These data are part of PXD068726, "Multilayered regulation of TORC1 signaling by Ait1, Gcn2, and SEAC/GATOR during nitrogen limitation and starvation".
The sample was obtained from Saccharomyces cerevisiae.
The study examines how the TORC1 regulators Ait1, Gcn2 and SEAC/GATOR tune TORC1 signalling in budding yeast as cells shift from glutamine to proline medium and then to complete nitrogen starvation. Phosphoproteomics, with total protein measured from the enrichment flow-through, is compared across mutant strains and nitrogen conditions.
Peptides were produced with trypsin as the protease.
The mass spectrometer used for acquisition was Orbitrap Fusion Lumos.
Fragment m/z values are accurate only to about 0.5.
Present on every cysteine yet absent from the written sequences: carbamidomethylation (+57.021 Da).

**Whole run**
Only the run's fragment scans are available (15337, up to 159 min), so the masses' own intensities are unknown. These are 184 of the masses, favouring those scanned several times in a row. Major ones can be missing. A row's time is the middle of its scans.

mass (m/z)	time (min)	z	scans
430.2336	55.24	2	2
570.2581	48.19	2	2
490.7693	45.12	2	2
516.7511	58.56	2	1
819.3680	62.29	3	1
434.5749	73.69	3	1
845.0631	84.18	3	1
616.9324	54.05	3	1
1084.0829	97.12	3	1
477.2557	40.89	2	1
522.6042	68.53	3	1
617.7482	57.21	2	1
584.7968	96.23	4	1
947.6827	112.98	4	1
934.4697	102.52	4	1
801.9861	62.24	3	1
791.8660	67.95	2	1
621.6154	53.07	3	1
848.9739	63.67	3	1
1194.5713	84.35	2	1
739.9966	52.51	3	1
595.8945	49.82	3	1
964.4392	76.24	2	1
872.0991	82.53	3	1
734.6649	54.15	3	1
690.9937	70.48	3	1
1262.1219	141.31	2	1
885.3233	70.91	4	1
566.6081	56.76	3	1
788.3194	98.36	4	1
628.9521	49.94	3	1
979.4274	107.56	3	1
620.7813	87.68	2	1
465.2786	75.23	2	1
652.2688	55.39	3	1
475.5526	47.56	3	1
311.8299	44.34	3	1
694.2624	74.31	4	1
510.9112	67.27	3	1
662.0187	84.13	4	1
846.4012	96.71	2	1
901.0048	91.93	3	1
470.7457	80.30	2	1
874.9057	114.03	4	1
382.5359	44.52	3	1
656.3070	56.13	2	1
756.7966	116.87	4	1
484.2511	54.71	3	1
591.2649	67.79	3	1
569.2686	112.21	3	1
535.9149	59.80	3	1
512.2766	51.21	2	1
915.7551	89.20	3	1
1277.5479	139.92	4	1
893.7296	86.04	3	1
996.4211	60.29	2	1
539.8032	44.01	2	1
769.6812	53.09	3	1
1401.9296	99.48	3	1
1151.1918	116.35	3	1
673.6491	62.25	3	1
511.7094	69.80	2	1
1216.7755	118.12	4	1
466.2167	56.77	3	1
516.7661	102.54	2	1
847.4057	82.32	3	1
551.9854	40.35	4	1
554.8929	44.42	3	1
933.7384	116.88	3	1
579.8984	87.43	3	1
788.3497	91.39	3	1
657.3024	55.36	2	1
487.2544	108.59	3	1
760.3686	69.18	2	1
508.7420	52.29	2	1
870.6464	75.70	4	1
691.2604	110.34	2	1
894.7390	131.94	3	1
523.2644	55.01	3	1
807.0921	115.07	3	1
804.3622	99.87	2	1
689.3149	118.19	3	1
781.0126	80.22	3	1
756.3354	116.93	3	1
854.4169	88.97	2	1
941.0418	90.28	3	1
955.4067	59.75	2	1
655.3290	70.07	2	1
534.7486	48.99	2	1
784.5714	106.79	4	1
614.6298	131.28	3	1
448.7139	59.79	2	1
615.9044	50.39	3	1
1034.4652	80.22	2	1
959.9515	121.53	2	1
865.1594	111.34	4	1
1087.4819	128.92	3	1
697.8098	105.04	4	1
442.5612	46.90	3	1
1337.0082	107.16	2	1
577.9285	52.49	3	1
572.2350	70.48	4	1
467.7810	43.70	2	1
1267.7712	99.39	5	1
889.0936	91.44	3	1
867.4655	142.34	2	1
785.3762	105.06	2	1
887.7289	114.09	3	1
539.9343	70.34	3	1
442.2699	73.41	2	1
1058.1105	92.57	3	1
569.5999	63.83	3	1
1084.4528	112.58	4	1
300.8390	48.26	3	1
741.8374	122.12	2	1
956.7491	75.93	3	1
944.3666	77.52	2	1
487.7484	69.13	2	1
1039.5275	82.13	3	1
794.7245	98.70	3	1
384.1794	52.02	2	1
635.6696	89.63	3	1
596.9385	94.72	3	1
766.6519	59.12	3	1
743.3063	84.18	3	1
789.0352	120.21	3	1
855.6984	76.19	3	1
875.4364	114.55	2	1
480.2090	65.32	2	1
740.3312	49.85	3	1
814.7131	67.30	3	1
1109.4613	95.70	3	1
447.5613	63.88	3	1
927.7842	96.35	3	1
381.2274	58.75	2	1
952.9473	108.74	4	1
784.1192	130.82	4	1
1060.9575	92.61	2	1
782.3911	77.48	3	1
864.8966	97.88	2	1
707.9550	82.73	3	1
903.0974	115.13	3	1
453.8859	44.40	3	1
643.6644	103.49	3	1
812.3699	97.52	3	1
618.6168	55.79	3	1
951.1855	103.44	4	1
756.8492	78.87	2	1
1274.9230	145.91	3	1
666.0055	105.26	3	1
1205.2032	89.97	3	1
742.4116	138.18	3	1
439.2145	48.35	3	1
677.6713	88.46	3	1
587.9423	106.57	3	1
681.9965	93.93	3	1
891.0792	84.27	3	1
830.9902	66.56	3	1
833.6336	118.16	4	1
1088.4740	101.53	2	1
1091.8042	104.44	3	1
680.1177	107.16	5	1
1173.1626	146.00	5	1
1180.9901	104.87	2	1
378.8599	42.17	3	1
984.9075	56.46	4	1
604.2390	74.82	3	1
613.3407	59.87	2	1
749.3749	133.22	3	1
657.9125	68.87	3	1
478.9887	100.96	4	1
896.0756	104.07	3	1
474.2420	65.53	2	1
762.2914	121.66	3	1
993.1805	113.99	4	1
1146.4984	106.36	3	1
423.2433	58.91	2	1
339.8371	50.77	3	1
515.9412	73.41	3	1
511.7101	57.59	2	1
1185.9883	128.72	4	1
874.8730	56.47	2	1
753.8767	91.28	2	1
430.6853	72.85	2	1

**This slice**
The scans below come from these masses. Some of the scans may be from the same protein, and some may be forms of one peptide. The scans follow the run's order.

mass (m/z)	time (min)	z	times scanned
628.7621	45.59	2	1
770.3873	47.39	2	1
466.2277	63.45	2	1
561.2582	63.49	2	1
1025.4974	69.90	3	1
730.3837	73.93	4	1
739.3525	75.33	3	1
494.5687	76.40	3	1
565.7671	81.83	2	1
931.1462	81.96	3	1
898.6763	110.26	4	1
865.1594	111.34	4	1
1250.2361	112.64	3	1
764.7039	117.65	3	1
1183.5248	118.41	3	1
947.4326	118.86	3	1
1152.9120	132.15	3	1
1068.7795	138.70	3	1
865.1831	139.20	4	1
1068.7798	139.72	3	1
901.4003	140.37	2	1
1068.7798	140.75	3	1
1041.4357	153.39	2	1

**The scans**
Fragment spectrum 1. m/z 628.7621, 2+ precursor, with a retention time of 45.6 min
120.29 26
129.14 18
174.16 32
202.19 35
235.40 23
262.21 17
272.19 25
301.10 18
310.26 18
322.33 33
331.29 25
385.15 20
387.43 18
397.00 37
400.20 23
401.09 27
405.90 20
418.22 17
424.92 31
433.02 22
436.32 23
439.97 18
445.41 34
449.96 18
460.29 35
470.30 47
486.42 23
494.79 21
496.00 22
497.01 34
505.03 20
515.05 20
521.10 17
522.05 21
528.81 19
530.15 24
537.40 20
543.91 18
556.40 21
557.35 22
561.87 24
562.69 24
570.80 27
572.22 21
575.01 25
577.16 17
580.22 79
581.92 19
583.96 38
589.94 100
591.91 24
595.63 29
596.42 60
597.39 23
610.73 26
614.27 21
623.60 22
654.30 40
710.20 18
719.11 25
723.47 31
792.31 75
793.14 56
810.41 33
Sequence: NSFSS[+79.9663]GHSTPR
Confidence: 75%
Alternative assignments: NSFS[+79.9663]SGHSTPR, probability 20%
Same sequence; the site is what is uncertain.
Ion assignments, taking the likeliest candidate: 120.29 -> F immonium, 174.16 -> a2, 202.19 -> b2, 272.19 -> y2, 331.29 -> b3-H2O, 418.22 -> b4-H2O, 436.32 -> b4, 460.29 -> y4, 580.22 -> p-H3PO4²⁺, 654.30 -> y6, 723.47 -> y7-H3PO4, 810.41 -> y8-H3PO4

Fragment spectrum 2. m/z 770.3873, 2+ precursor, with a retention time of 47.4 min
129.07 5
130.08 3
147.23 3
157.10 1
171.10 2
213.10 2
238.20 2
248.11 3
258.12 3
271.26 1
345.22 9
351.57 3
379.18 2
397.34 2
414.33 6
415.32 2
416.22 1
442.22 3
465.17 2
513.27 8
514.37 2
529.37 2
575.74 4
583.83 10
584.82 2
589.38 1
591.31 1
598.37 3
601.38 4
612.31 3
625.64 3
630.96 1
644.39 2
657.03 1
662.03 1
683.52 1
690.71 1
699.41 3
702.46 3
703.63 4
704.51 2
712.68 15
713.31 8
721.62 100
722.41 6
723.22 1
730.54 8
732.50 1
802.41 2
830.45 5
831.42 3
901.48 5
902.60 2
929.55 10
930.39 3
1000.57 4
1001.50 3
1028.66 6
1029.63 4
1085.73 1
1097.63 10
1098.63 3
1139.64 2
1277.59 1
Sequence: RNTTQTQVVS[+79.9663]PTK
Confidence: 99%
Ion assignments: 147.23 -> y1, 248.11 -> y2, 345.22 -> y3, 414.33 -> y4-H3PO4, 415.32 -> y4-H3PO4 13C, 513.27 -> y5-H3PO4, 514.37 -> y5-H3PO4 13C, 601.38 -> b5, 612.31 -> y6-H3PO4, 702.46 -> b6, 721.62 -> p-H3PO4²⁺, 802.41 -> a7, 830.45 -> b7, 831.42 -> b7 13C, 901.48 -> a8, 929.55 -> b8, 930.39 -> b8 13C, 1000.57 -> a9, 1028.66 -> b9, 1029.63 -> b9 13C, 1097.63 -> b10-H3PO4, 1098.63 -> b10-H3PO4 13C

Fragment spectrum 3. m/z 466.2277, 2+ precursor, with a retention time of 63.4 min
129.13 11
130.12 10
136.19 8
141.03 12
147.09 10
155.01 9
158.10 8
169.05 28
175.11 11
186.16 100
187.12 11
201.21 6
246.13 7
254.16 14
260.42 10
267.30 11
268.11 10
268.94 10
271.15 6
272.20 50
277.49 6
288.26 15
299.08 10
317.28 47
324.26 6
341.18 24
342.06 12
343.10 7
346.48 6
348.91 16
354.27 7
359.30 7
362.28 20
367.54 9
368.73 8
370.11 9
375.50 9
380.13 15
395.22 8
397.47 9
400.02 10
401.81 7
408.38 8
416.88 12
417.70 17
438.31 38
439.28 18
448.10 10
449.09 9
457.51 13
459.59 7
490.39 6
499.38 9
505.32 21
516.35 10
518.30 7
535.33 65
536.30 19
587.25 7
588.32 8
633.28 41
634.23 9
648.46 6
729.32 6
Sequence: ANIPPS[+79.9663]PR
Confidence: 99%
Ion assignments: 169.05 -> b2-NH3, 175.11 -> y1, 186.16 -> b2, 254.16 -> y2-H2O, 271.15 -> a3, 272.20 -> y2, 299.08 -> b3, 317.28 -> y5²⁺, 341.18 -> y3-H3PO4, 438.31 -> y4-H3PO4, 457.51 -> p-H2O²⁺, 518.30 -> y4-H2O, 535.33 -> y5-H3PO4, 536.30 -> y4, 633.28 -> y5, 634.23 -> y5 13C, 648.46 -> y6-H3PO4

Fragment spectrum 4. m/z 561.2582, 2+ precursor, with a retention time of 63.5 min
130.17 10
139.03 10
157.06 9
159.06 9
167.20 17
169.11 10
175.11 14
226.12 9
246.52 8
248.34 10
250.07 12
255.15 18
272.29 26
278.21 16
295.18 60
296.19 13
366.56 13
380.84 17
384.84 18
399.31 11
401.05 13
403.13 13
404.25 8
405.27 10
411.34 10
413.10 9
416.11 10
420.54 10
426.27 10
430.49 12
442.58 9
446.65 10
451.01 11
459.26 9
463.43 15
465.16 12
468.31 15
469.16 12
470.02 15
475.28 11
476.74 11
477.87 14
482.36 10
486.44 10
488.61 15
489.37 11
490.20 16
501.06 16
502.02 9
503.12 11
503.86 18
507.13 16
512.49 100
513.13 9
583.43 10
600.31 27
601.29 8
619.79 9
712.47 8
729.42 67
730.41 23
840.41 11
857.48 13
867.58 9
Sequence: S[+79.9663]PQENTLPR
Confidence: 99%
Ion assignments: 175.11 -> y1, 255.15 -> y2-NH3, 272.29 -> y2, 295.18 -> b3-H3PO4, 468.31 -> y4-H2O, 477.87 -> y8²⁺, 486.44 -> y4, 512.49 -> p-H3PO4²⁺, 600.31 -> y5, 601.29 -> y5 13C, 729.42 -> y6, 730.41 -> y6 13C, 840.41 -> y7-NH3, 857.48 -> y7

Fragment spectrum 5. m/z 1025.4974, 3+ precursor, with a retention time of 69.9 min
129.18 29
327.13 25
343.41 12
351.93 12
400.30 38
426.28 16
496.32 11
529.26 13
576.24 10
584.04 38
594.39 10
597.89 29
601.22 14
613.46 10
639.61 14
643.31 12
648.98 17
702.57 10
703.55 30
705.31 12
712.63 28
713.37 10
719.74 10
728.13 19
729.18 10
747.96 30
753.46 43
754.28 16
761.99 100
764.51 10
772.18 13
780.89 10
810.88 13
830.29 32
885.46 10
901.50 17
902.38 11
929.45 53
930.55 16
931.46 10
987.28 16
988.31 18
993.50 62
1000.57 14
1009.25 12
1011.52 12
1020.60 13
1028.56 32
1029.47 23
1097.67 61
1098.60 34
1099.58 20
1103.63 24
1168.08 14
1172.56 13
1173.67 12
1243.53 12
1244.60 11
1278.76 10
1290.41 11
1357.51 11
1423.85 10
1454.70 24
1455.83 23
Compared with scan 2, this peptide measures about 1534.71 Da heavier. The peaks in common include scan 2's b5, b7, b8 and b9.
Sequence: RNTTQTQVVS[+79.9663]PTKVPNANNGDENEGPVK
Confidence: 85%
Alternative assignments: RNTTQTQVVSPT[+79.9663]KVPNANNGDENEGPVK, probability 15%
Same sequence; the site is what is uncertain.
Ion assignments, taking the likeliest candidate: 129.18 -> a1 or y1-H2O, 351.93 -> b6²⁺, 400.30 -> y4, 529.26 -> y5, 597.89 -> b11-H3PO4²⁺, 601.22 -> b5, 643.31 -> y6, 712.63 -> b13-H3PO4²⁺, 728.13 -> y14²⁺, 761.99 -> b14-H3PO4²⁺, 810.88 -> b14²⁺, 830.29 -> b7, 901.50 -> a8, 929.45 -> b8, 930.55 -> b8 13C, 1009.25 -> b18²⁺, 1011.52 -> b9-NH3, 1028.56 -> b9, 1029.47 -> b9 13C, 1097.67 -> b10-H3PO4, 1098.60 -> b10-H3PO4 13C, 1172.56 -> y11, 1173.67 -> y11 13C, 1243.53 -> y12, 1244.60 -> y12 13C, 1357.51 -> y13, 1423.85 -> b13-H3PO4, 1454.70 -> y14, 1455.83 -> y14 13C

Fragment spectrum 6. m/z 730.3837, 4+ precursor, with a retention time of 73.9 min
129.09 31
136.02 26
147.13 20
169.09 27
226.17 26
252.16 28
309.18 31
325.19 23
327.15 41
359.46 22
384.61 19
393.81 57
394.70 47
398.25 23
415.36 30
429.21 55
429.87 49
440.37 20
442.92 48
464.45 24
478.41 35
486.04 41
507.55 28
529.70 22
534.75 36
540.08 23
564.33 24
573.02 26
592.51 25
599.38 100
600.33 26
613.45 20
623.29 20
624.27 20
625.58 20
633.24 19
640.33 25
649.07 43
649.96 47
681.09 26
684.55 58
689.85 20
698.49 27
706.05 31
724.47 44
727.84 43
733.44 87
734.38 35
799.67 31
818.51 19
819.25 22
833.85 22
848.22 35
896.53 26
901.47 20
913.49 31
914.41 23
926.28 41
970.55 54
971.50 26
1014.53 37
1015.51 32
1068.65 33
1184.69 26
Sequence: S[+79.9663]PRQPTHAIPTQAPATGITNAEPQVKK
Confidence: 90%
Alternative assignments: SPRQPT[+79.9663]HAIPTQAPATGITNAEPQVKK, probability 5%
Same sequence; the site is what is uncertain.
Ion assignments, taking the likeliest candidate: 129.09 -> y1-H2O, 147.13 -> y1, 226.17 -> b4-H3PO4²⁺, 325.19 -> b6-H3PO4²⁺, 393.81 -> b7-H3PO4²⁺, 429.21 -> b8-H3PO4²⁺, 442.92 -> b7²⁺, 478.41 -> b8²⁺, 486.04 -> b9-H3PO4²⁺, 534.75 -> b9²⁺ or b10-H3PO4²⁺, 564.33 -> y10²⁺, 599.38 -> y5, 600.33 -> y5 13C, 649.07 -> b12-H3PO4²⁺, 684.55 -> b13-H3PO4²⁺, 706.05 -> p-H3PO4⁴⁺, 727.84 -> y14²⁺, 733.44 -> b13²⁺, 799.67 -> y7, 819.25 -> b16-H3PO4²⁺, 833.85 -> y24³⁺, 896.53 -> b17²⁺ or y8-NH3, 913.49 -> y8, 914.41 -> y8 13C, 926.28 -> y18²⁺, 970.55 -> b9-H3PO4, 971.50 -> b9-H3PO4 13C, 1014.53 -> y9, 1068.65 -> b9, 1184.69 -> y11

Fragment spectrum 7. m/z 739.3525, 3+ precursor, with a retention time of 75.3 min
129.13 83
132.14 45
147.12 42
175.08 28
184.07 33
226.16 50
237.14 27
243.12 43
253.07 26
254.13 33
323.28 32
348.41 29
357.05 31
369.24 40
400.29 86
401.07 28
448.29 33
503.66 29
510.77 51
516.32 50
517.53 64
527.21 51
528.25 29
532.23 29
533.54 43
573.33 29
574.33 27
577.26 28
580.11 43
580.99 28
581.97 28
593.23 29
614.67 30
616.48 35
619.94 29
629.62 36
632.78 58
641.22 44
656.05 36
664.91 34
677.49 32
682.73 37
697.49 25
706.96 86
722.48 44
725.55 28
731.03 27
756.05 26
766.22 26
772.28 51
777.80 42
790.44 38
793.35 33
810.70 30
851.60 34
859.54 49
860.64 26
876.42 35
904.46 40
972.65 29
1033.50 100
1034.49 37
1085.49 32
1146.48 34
Sequence: RPDYEENELLSQKVS[+79.9663]SNK
Confidence: 80%
Alternative assignments: RPDYEENELLSQKVSS[+79.9663]NK, probability 15%
Same sequence; the site is what is uncertain.
Ion assignments, taking the likeliest candidate: 129.13 -> y1-H2O or a1, 147.12 -> y1, 226.16 -> a2, 237.14 -> b2-NH3, 254.13 -> b2, 348.41 -> y3, 369.24 -> b3, 516.32 -> y5-H3PO4, 517.53 -> b8²⁺, 532.23 -> b4, 664.91 -> y12-H3PO4²⁺ or b11-H2O²⁺, 706.96 -> p-H3PO4³⁺, 790.44 -> b6, 851.60 -> b14²⁺, 859.54 -> y8-H3PO4, 860.64 -> y8-H3PO4 13C, 904.46 -> b7, 972.65 -> y9-H3PO4, 1033.50 -> b8, 1034.49 -> b8 13C, 1146.48 -> b9

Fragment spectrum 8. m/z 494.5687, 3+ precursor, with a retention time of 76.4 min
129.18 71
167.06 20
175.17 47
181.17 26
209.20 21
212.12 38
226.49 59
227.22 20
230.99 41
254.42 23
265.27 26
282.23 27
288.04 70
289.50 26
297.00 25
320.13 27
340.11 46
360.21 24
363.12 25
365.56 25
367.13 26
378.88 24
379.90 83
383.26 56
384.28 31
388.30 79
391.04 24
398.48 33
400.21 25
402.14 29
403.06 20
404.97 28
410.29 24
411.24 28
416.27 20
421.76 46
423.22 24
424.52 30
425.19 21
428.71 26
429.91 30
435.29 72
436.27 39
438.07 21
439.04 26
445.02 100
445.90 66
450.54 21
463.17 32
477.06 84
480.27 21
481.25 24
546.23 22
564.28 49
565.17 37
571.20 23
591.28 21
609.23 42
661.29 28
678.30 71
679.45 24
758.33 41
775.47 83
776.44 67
Sequence: AKNS[+79.9663]PEPNEFLR
Confidence: 99%
Ion assignments: 175.17 -> y1, 288.04 -> y2, 383.26 -> b4-H3PO4, 388.30 -> y6²⁺, 435.29 -> y3, 480.27 -> b5-H3PO4, 481.25 -> b4, 546.23 -> y4-H2O, 564.28 -> y4, 661.29 -> y5-NH3, 678.30 -> y5, 679.45 -> y5 13C, 775.47 -> y6

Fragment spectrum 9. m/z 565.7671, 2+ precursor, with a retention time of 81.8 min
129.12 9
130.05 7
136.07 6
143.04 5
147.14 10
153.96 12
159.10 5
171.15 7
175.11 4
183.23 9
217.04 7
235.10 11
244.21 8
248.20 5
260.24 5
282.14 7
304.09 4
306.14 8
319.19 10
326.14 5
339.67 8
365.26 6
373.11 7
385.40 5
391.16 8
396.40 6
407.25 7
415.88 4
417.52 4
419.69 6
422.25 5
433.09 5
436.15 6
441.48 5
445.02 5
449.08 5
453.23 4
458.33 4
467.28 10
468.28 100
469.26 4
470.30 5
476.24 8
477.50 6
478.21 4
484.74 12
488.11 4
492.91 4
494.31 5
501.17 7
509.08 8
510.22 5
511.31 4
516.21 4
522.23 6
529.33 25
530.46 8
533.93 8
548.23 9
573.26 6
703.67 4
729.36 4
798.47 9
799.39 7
Sequence: SM[+15.9949]S[+79.9663]SLPIATK
Confidence: 75%
Alternative assignments: SM[+15.9949]SS[+79.9663]LPIATK, probability 10%; S[+79.9663]M[+15.9949]SSLPIATK, probability 10%
Same sequence; the site is what is uncertain.
Ion assignments, taking the likeliest candidate: 129.12 -> y1-H2O, 147.14 -> y1, 217.04 -> b2-H2O, 235.10 -> b2, 248.20 -> y2, 304.09 -> b3-H3PO4, 319.19 -> y3, 391.16 -> b4-H3PO4, 529.33 -> y5, 530.46 -> y5 13C, 729.36 -> y7, 798.47 -> y8-H3PO4

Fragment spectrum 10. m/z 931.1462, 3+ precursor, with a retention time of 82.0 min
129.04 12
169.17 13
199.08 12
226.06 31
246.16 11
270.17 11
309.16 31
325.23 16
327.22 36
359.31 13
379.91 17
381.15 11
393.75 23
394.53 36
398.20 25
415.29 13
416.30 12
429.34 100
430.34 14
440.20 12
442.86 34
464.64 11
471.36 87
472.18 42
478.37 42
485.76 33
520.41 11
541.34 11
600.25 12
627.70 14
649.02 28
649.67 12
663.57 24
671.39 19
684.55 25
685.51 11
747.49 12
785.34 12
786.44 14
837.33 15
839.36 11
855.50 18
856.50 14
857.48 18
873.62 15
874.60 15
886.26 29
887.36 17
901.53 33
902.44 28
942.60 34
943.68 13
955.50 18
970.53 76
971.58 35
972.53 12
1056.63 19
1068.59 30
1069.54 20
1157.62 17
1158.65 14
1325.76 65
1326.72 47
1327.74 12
Sequence: S[+79.9663]PRQPTHAIPTQAPATGITNAEPQVK at M+1
Confidence: 95%
Ion assignments: 226.06 -> b4-H3PO4²⁺, 246.16 -> y2, 325.23 -> b6-H3PO4²⁺, 429.34 -> b8-H3PO4²⁺, 442.86 -> b7²⁺, 471.36 -> y4, 478.37 -> b8²⁺, 485.76 -> b9-H3PO4²⁺, 600.25 -> y5, 649.02 -> b12-H3PO4²⁺, 663.57 -> y13²⁺, 671.39 -> y6, 684.55 -> b13-H3PO4²⁺, 747.49 -> b6, 785.34 -> y7, 786.44 -> b7-H3PO4, 857.48 -> b8-H3PO4, 955.50 -> b8, 970.53 -> b9-H3PO4, 971.58 -> b9-H3PO4 13C, 1056.63 -> y10, 1068.59 -> b9, 1069.54 -> b9 13C, 1157.62 -> y11, 1158.65 -> y11 13C, 1325.76 -> y13, 1326.72 -> y13 13C

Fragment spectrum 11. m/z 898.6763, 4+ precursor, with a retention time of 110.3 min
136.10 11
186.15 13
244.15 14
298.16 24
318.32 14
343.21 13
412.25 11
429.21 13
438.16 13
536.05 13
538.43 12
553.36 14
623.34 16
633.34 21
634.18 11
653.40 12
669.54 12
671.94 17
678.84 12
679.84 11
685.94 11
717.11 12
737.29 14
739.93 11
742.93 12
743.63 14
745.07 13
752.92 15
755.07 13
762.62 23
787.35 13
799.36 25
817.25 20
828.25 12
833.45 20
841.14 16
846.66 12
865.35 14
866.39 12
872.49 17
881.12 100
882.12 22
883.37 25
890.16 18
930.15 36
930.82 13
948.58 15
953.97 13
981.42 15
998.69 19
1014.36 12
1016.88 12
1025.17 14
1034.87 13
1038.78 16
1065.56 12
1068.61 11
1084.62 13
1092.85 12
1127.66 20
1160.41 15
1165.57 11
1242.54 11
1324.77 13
Sequence: no confident match

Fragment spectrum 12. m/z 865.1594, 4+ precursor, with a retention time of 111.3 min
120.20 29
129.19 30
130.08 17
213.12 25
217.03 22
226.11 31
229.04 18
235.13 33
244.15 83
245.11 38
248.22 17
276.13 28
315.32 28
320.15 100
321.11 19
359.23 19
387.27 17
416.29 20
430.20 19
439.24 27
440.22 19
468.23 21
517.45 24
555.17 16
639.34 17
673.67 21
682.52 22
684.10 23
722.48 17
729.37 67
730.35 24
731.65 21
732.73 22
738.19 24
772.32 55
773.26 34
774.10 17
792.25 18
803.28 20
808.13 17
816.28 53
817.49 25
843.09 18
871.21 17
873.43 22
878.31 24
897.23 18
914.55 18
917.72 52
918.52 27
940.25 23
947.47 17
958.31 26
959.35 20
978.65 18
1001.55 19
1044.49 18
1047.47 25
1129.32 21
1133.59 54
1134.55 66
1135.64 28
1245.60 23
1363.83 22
Sequence: RSS[+79.9663]MTLDSPFNFTTSTLQPHQQTPPSSAASR
Confidence: 35%
Alternative assignments: RSSMT[+79.9663]LDSPFNFTTSTLQPHQQTPPSSAASR, probability 30%; RS[+79.9663]SMTLDSPFNFTTSTLQPHQQTPPSSAASR, probability 25%
Same sequence; the site is what is uncertain.
Ion assignments, taking the likeliest candidate: 120.20 -> F immonium, 129.19 -> a1, 226.11 -> b2-H2O, 244.15 -> b2, 682.52 -> y13²⁺, 738.19 -> b6-H2O, 772.32 -> y8, 773.26 -> y8 13C, 803.28 -> y15²⁺, 871.21 -> b7, 873.43 -> y9, 878.31 -> b16-H3PO4²⁺, 897.23 -> y17²⁺, 940.25 -> b8-H2O, 947.47 -> y18²⁺, 958.31 -> b8, 1001.55 -> y10, 1047.47 -> b19-H3PO4²⁺, 1129.32 -> y11, 1363.83 -> y13

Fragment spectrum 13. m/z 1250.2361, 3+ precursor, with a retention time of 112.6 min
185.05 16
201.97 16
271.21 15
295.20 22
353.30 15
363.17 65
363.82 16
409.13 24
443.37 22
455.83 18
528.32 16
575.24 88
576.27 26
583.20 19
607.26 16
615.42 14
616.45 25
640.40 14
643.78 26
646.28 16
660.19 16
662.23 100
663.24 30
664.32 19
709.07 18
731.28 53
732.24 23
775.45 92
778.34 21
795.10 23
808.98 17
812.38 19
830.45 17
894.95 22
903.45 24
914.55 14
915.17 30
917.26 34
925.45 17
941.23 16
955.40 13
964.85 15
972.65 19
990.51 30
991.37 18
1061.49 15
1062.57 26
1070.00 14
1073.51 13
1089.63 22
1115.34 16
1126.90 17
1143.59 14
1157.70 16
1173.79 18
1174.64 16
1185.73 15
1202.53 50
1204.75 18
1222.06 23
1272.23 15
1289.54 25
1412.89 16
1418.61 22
Sequence: NRTPFDGTSIISEGNESLQSTNS[+79.9663]NESQISPDSTR
Confidence: 35%
Alternative assignments: NRTPFDGTSIISEGNESLQS[+79.9663]TNSNESQISPDSTR, probability 20%; NRTPFDGTSIISEGNES[+79.9663]LQSTNSNESQISPDSTR, probability 15%; NRTPFDGTSIISEGNESLQST[+79.9663]NSNESQISPDSTR, probability 15%
Same sequence; the site is what is uncertain.
Ion assignments, taking the likeliest candidate: 271.21 -> b2, 363.17 -> y3, 575.24 -> y5, 576.27 -> y5 13C, 616.45 -> b5, 662.23 -> y6, 663.24 -> y6 13C, 731.28 -> b6, 732.24 -> b6 13C, 775.45 -> y7, 903.45 -> y8, 972.65 -> y17²⁺, 990.51 -> y9, 991.37 -> y9 13C, 1061.49 -> a10, 1089.63 -> b10, 1202.53 -> b11, 1289.54 -> b12, 1418.61 -> b13

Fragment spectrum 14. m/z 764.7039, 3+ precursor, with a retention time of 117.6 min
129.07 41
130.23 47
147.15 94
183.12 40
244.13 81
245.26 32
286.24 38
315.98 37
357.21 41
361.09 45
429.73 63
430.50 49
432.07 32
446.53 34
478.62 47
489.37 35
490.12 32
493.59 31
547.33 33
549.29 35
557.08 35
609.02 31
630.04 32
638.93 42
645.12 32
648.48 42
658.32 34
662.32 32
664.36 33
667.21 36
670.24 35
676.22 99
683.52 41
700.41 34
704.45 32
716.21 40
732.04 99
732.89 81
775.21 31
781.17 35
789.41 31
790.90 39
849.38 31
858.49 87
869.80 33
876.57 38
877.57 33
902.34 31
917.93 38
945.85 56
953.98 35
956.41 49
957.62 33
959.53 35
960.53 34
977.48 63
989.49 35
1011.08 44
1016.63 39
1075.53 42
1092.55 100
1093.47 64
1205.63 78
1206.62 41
Sequence: ERSSS[+79.9663]FISILDDETRDTLK
Confidence: 30%
Alternative assignments: ERSSSFIS[+79.9663]ILDDETRDTLK, probability 25%; ERS[+79.9663]SSFISILDDETRDTLK, probability 25%; ERSS[+79.9663]SFISILDDETRDTLK, probability 15%
Same sequence; the site is what is uncertain.
Ion assignments, taking the likeliest candidate: 147.15 -> y1, 286.24 -> b2, 658.32 -> b11²⁺, 732.04 -> p-H3PO4³⁺, 789.41 -> b7-H3PO4, 977.48 -> y8, 1092.55 -> y9, 1093.47 -> y9 13C, 1205.63 -> y10, 1206.62 -> y10 13C

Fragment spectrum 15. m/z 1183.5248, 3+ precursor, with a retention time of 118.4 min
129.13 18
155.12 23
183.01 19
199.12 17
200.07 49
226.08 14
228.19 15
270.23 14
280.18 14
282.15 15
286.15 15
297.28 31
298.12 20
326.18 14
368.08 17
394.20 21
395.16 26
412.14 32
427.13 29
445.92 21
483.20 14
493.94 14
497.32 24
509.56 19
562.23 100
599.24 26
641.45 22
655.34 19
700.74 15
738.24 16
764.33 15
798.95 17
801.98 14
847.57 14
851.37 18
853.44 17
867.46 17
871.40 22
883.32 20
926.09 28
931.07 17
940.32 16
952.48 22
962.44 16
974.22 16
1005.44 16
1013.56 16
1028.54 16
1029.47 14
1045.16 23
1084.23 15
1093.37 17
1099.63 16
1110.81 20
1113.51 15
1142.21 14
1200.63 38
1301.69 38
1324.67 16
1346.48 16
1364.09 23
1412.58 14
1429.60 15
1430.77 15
Sequence: NISDLEAGTDTNDIDNT[+79.9663]IHQTTFTSSDGTTQR
Confidence: 40%
Alternative assignments: NISDLEAGTDT[+79.9663]NDIDNTIHQTTFTSSDGTTQR, probability 25%; NISDLEAGT[+79.9663]DTNDIDNTIHQTTFTSSDGTTQR, probability 15%
Same sequence; the site is what is uncertain.
Ion assignments, taking the likeliest candidate: 200.07 -> a2, 228.19 -> b2, 286.15 -> y2-NH3, 297.28 -> b3-H2O, 412.14 -> b4-H2O, 562.23 -> y5, 655.34 -> b6-NH3, 764.33 -> y7, 851.37 -> y8, 931.07 -> y16²⁺, 952.48 -> y9, 1099.63 -> y10, 1110.81 -> y20-H3PO4²⁺, 1200.63 -> y11, 1301.69 -> y12, 1324.67 -> y23²⁺, 1346.48 -> b13, 1429.60 -> y13, 1430.77 -> y13 13C

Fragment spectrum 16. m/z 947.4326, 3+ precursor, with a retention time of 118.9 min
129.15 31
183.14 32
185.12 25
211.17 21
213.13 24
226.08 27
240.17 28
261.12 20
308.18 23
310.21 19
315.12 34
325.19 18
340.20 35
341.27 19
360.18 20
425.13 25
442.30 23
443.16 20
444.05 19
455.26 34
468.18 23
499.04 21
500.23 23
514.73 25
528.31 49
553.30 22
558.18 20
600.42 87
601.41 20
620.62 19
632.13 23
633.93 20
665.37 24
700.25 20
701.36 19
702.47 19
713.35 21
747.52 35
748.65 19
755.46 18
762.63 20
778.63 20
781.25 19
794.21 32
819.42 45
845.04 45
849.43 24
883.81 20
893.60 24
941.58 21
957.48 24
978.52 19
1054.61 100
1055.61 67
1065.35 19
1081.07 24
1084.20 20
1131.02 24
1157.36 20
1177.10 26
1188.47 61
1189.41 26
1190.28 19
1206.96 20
Sequence: GRNDDGDDNNDPDDGTLPPLFPIENK
Confidence: 99%
Ion assignments: 129.15 -> y1-H2O, 261.12 -> y2, 308.18 -> b6²⁺, 310.21 -> b3-H2O, 558.18 -> b5, 600.42 -> y5, 601.41 -> y5 13C, 747.52 -> y6, 748.65 -> y6 13C, 778.63 -> y14²⁺, 957.48 -> y8, 1054.61 -> y9, 1055.61 -> y9 13C, 1188.47 -> b11, 1189.41 -> b11 13C

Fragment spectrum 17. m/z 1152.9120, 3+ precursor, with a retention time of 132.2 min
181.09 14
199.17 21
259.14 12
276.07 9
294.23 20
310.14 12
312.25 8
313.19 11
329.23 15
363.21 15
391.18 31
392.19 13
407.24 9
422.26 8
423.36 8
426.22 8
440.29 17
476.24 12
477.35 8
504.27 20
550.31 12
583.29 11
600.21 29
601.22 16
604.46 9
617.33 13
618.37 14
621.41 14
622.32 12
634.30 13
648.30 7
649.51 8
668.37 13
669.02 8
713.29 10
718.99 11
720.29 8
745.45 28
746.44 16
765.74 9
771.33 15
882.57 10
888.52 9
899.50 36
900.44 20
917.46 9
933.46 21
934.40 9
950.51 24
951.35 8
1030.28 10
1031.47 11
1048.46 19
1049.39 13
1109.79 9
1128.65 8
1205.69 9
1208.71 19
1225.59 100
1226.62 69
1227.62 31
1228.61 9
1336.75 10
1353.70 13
Sequence: SNGAPTNAS[+79.9663]PAPPPVILQPTLQPNDQGNPLNTR
Confidence: 85%
Ion assignments: 259.14 -> b3, 276.07 -> y2, 312.25 -> b4-H2O, 313.19 -> b4-NH3, 583.29 -> y5-NH3, 600.21 -> y5, 713.29 -> b8, 771.33 -> y7, 899.50 -> y8, 900.44 -> y8 13C, 950.51 -> b11-H3PO4, 951.35 -> b11-H3PO4 13C, 1031.47 -> b11-NH3, 1048.46 -> b11, 1049.39 -> b11 13C, 1128.65 -> y10, 1225.59 -> y11, 1226.62 -> y11 13C, 1353.70 -> y12

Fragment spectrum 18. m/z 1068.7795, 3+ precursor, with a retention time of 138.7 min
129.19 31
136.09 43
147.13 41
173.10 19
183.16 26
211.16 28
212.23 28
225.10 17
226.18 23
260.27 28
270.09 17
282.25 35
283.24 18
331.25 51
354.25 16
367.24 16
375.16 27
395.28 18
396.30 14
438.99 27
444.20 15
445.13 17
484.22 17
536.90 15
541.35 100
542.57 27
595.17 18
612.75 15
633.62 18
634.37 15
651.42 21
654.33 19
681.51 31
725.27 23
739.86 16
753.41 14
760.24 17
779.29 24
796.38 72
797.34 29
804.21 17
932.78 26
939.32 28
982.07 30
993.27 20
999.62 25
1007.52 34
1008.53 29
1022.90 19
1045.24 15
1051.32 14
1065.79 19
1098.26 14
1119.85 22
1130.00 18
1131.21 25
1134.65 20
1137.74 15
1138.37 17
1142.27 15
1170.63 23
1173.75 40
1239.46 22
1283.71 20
Sequence: HSTLGNADPNYLNDDDES[+79.9663]S[+79.9663]DDDLPLALK
Confidence: 90%
Ion assignments: 129.19 -> y1-H2O, 136.09 -> Y immonium, 147.13 -> y1, 225.10 -> b2, 260.27 -> y2, 331.25 -> y3, 444.20 -> y4, 541.35 -> y5, 654.33 -> y6, 681.51 -> b7, 796.38 -> b8, 797.34 -> b8 13C, 999.62 -> y9, 1007.52 -> b10, 1170.63 -> b11, 1283.71 -> b12 or b23-H3PO4²⁺

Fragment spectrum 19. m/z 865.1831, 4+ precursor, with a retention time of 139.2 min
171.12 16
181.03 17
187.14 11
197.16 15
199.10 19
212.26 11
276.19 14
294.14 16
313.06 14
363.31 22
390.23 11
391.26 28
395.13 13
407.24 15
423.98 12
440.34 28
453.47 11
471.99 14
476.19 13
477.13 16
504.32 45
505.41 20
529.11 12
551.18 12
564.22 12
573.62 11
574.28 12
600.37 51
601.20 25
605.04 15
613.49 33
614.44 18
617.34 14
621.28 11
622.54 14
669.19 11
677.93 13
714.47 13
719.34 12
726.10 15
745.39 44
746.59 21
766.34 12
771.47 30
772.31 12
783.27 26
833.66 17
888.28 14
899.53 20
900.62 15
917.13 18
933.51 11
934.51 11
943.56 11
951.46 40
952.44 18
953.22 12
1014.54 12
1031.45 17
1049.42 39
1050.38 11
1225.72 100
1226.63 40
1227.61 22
Relative to scan 17, the neutral mass is about 0.99 Da heavier. Shared peaks include scan 17's y2, y5, y7, y8 and y11.
Sequence: S[+79.9663]N[+0.9840]GAPTNASPAPPPVILQPTLQPNDQGNPLNTR
Confidence: 85%
Ion assignments: 276.19 -> y2, 390.23 -> y3, 600.37 -> y5, 601.20 -> y5 13C, 613.49 -> y11²⁺, 714.47 -> y6, 766.34 -> a8, 771.47 -> y7, 772.31 -> y7 13C, 833.66 -> b17²⁺, 899.53 -> y8, 900.62 -> y8 13C, 951.46 -> b11-H3PO4, 952.44 -> b11-H3PO4 13C, 1014.54 -> y9, 1031.45 -> b11-H2O, 1049.42 -> b11, 1050.38 -> b11 13C, 1225.72 -> y11, 1226.63 -> y11 13C

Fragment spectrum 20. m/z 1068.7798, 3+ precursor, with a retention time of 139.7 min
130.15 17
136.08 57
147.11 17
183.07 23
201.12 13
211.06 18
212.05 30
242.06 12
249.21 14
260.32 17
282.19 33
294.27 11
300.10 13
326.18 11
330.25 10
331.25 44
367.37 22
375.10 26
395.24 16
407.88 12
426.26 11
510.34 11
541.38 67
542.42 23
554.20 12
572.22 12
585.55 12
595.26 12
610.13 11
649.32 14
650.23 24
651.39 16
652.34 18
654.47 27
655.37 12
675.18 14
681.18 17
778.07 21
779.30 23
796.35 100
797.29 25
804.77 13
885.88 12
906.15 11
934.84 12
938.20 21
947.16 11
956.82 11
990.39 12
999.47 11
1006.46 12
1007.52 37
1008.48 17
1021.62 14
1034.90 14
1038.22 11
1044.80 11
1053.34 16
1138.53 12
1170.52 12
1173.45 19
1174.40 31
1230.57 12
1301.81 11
The same precursor as scan 18. The peaks in common include that scan's b10, b11, y1, y2, y3, y5, y6 and y9.
Sequence: HSTLGNADPNYLNDDDES[+79.9663]S[+79.9663]DDDLPLALK
Confidence: 85%
Ion assignments: 130.15 -> y1-NH3, 136.08 -> Y immonium, 147.11 -> y1, 260.32 -> y2, 326.18 -> b3, 331.25 -> y3, 541.38 -> y5, 542.42 -> y5 13C, 654.47 -> y6, 655.37 -> y6 13C, 779.30 -> b8-NH3, 796.35 -> b8, 797.29 -> b8 13C, 990.39 -> b10-NH3, 999.47 -> y9, 1007.52 -> b10, 1008.48 -> b10 13C, 1170.52 -> b11

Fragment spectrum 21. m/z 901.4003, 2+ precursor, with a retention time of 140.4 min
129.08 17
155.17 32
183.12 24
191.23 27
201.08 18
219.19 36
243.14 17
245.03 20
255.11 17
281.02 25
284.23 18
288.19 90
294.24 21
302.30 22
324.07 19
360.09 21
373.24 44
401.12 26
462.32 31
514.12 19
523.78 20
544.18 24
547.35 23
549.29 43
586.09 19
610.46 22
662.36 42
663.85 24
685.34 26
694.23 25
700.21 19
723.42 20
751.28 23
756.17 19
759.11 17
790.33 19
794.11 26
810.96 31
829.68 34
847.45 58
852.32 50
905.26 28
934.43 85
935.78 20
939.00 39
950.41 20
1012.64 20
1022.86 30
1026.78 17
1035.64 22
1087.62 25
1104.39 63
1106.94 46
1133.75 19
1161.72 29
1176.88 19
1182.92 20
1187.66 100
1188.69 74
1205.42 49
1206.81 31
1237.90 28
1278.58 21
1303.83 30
Sequence: AFS[+79.9663]ITS[+79.9663]TSGQLSSLSR
Confidence: 75%
Alternative assignments: AFS[+79.9663]IT[+79.9663]STSGQLSSLSR, probability 10%; AFS[+79.9663]ITST[+79.9663]SGQLSSLSR, probability 10%
Same sequence; the site is what is uncertain.
Ion assignments, taking the likeliest candidate: 191.23 -> a2, 201.08 -> b2-H2O, 219.19 -> b2, 245.03 -> y2-NH3, 288.19 -> b3-H3PO4, 401.12 -> b4-H3PO4, 462.32 -> y4, 549.29 -> y5, 662.36 -> y6, 790.33 -> y7, 847.45 -> y8, 852.32 -> p-H3PO4²⁺, 934.43 -> y9, 1035.64 -> y10, 1104.39 -> y11-H3PO4, 1205.42 -> y12-H3PO4, 1303.83 -> y12

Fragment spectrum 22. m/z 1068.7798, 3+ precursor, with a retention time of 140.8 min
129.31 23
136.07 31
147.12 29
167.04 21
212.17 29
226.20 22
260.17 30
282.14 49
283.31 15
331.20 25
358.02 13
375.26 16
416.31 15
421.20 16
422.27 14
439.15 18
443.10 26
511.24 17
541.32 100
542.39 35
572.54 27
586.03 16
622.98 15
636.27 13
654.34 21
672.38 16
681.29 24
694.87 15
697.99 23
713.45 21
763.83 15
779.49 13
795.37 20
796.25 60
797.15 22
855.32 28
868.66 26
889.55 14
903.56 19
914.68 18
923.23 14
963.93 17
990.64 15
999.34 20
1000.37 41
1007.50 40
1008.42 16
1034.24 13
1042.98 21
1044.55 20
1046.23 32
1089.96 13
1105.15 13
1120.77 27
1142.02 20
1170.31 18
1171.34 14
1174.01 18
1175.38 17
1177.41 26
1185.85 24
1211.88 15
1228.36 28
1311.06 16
The same precursor as scan 20. Recurring here: scan 20's b8, b10, y1, y2, y3, y5 and y6.
Sequence: HSTLGNADPNYLNDDDES[+79.9663]S[+79.9663]DDDLPLALK
Confidence: 80%
Ion assignments: 136.07 -> Y immonium, 147.12 -> y1, 260.17 -> y2, 331.20 -> y3, 421.20 -> b4-H2O, 439.15 -> b4, 541.32 -> y5, 542.39 -> y5 13C, 586.03 -> b11²⁺, 654.34 -> y6, 681.29 -> b7, 796.25 -> b8, 797.15 -> b8 13C, 855.32 -> y15-H3PO4²⁺, 1007.50 -> b10, 1008.42 -> b10 13C

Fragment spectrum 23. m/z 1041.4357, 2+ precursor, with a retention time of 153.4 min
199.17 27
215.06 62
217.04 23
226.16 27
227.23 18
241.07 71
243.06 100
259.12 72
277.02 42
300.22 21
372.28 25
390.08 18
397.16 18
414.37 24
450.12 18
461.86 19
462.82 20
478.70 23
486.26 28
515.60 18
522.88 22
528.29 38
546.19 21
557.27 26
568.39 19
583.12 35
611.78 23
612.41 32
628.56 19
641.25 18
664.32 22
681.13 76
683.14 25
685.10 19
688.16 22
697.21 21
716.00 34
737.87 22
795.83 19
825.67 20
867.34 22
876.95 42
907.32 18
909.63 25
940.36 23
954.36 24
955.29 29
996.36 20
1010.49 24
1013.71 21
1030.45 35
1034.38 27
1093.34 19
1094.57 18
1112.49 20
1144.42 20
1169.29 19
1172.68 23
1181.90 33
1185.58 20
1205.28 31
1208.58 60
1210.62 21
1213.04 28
Sequence: NQGLDPDS[+79.9663]DADIEELLEE
Confidence: 90%
Ion assignments: 215.06 -> a2, 226.16 -> b2-NH3, 243.06 -> b2, 277.02 -> y2, 300.22 -> b3, 390.08 -> y3, 528.29 -> b5, 907.32 -> b8, 1093.34 -> b10, 1208.58 -> b11

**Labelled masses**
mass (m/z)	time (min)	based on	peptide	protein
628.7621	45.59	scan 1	NSFSS[+79.9663]GHSTPR (site uncertain)	LDB19
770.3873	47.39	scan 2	RNTTQTQVVS[+79.9663]PTK	SPC110
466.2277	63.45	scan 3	ANIPPS[+79.9663]PR	SPC110
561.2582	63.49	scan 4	S[+79.9663]PQENTLPR	CYC8
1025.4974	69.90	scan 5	RNTTQTQVVS[+79.9663]PTKVPNANNGDENEGPVK (site uncertain)	SPC110
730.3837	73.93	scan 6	S[+79.9663]PRQPTHAIPTQAPATGITNAEPQVKK (site uncertain)	CYC8
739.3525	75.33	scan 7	RPDYEENELLSQKVS[+79.9663]SNK (site uncertain)	YGL140C
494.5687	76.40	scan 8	AKNS[+79.9663]PEPNEFLR	APL5
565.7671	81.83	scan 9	SM[+15.9949]S[+79.9663]SLPIATK (site uncertain)	ZRG17
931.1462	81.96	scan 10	S[+79.9663]PRQPTHAIPTQAPATGITNAEPQVK at M+1	CYC8
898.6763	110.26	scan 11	unknown	-
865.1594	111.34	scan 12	RSS[+79.9663]MTLDSPFNFTTSTLQPHQQTPPSSAASR (site uncertain)	ZRG17
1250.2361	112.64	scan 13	NRTPFDGTSIISEGNESLQSTNS[+79.9663]NESQISPDSTR (site uncertain)	YGL140C
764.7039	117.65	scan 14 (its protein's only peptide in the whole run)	ERSSS[+79.9663]FISILDDETRDTLK (site uncertain)	URK1 (rests on one peptide)
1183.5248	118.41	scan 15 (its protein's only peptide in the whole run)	NISDLEAGTDTNDIDNT[+79.9663]IHQTTFTSSDGTTQR (site uncertain)	ADP1 (rests on one peptide)
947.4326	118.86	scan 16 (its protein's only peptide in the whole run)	GRNDDGDDNNDPDDGTLPPLFPIENK	PIH1 (rests on one peptide)
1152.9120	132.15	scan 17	SNGAPTNAS[+79.9663]PAPPPVILQPTLQPNDQGNPLNTR	CYC8
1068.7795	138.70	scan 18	HSTLGNADPNYLNDDDES[+79.9663]S[+79.9663]DDDLPLALK	YGL140C
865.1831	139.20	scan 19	S[+79.9663]N[+0.9840]GAPTNASPAPPPVILQPTLQPNDQGNPLNTR	CYC8
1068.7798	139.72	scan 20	HSTLGNADPNYLNDDDES[+79.9663]S[+79.9663]DDDLPLALK	YGL140C
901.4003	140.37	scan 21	AFS[+79.9663]ITS[+79.9663]TSGQLSSLSR (site uncertain)	YGL140C
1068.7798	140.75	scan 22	HSTLGNADPNYLNDDDES[+79.9663]S[+79.9663]DDDLPLALK (uncertain)	YGL140C, if the peptide is right
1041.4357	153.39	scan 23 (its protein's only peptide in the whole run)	NQGLDPDS[+79.9663]DADIEELLEE	PGA2 (rests on one peptide)

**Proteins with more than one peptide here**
- Scans 2, 3 and 5: 3 peptides of Spindle pole body component 110 (SPC110, P32380). These scans cover residues 27-54 and 86-93 of its 944 residues.
- Scans 4, 6, 10, 17 and 19: 4 peptides of General transcriptional corepressor CYC8 (CYC8, P14922). These scans cover residues 421-453, 710-736 and 943-951 of its 966 residues.
- Scans 7, 13, 18, 20 and 21: 4 peptides of Uncharacterized membrane protein YGL140C (YGL140C, P53120). These scans cover residues 541-558, 1088-1121 and 1165-1208 of its 1219 residues. Scan 22 may belong here too.
- Scans 9 and 12: 2 peptides of Protein ZRG17 (ZRG17, P53735). These scans cover residues 145-175 and 496-505 of its 605 residues.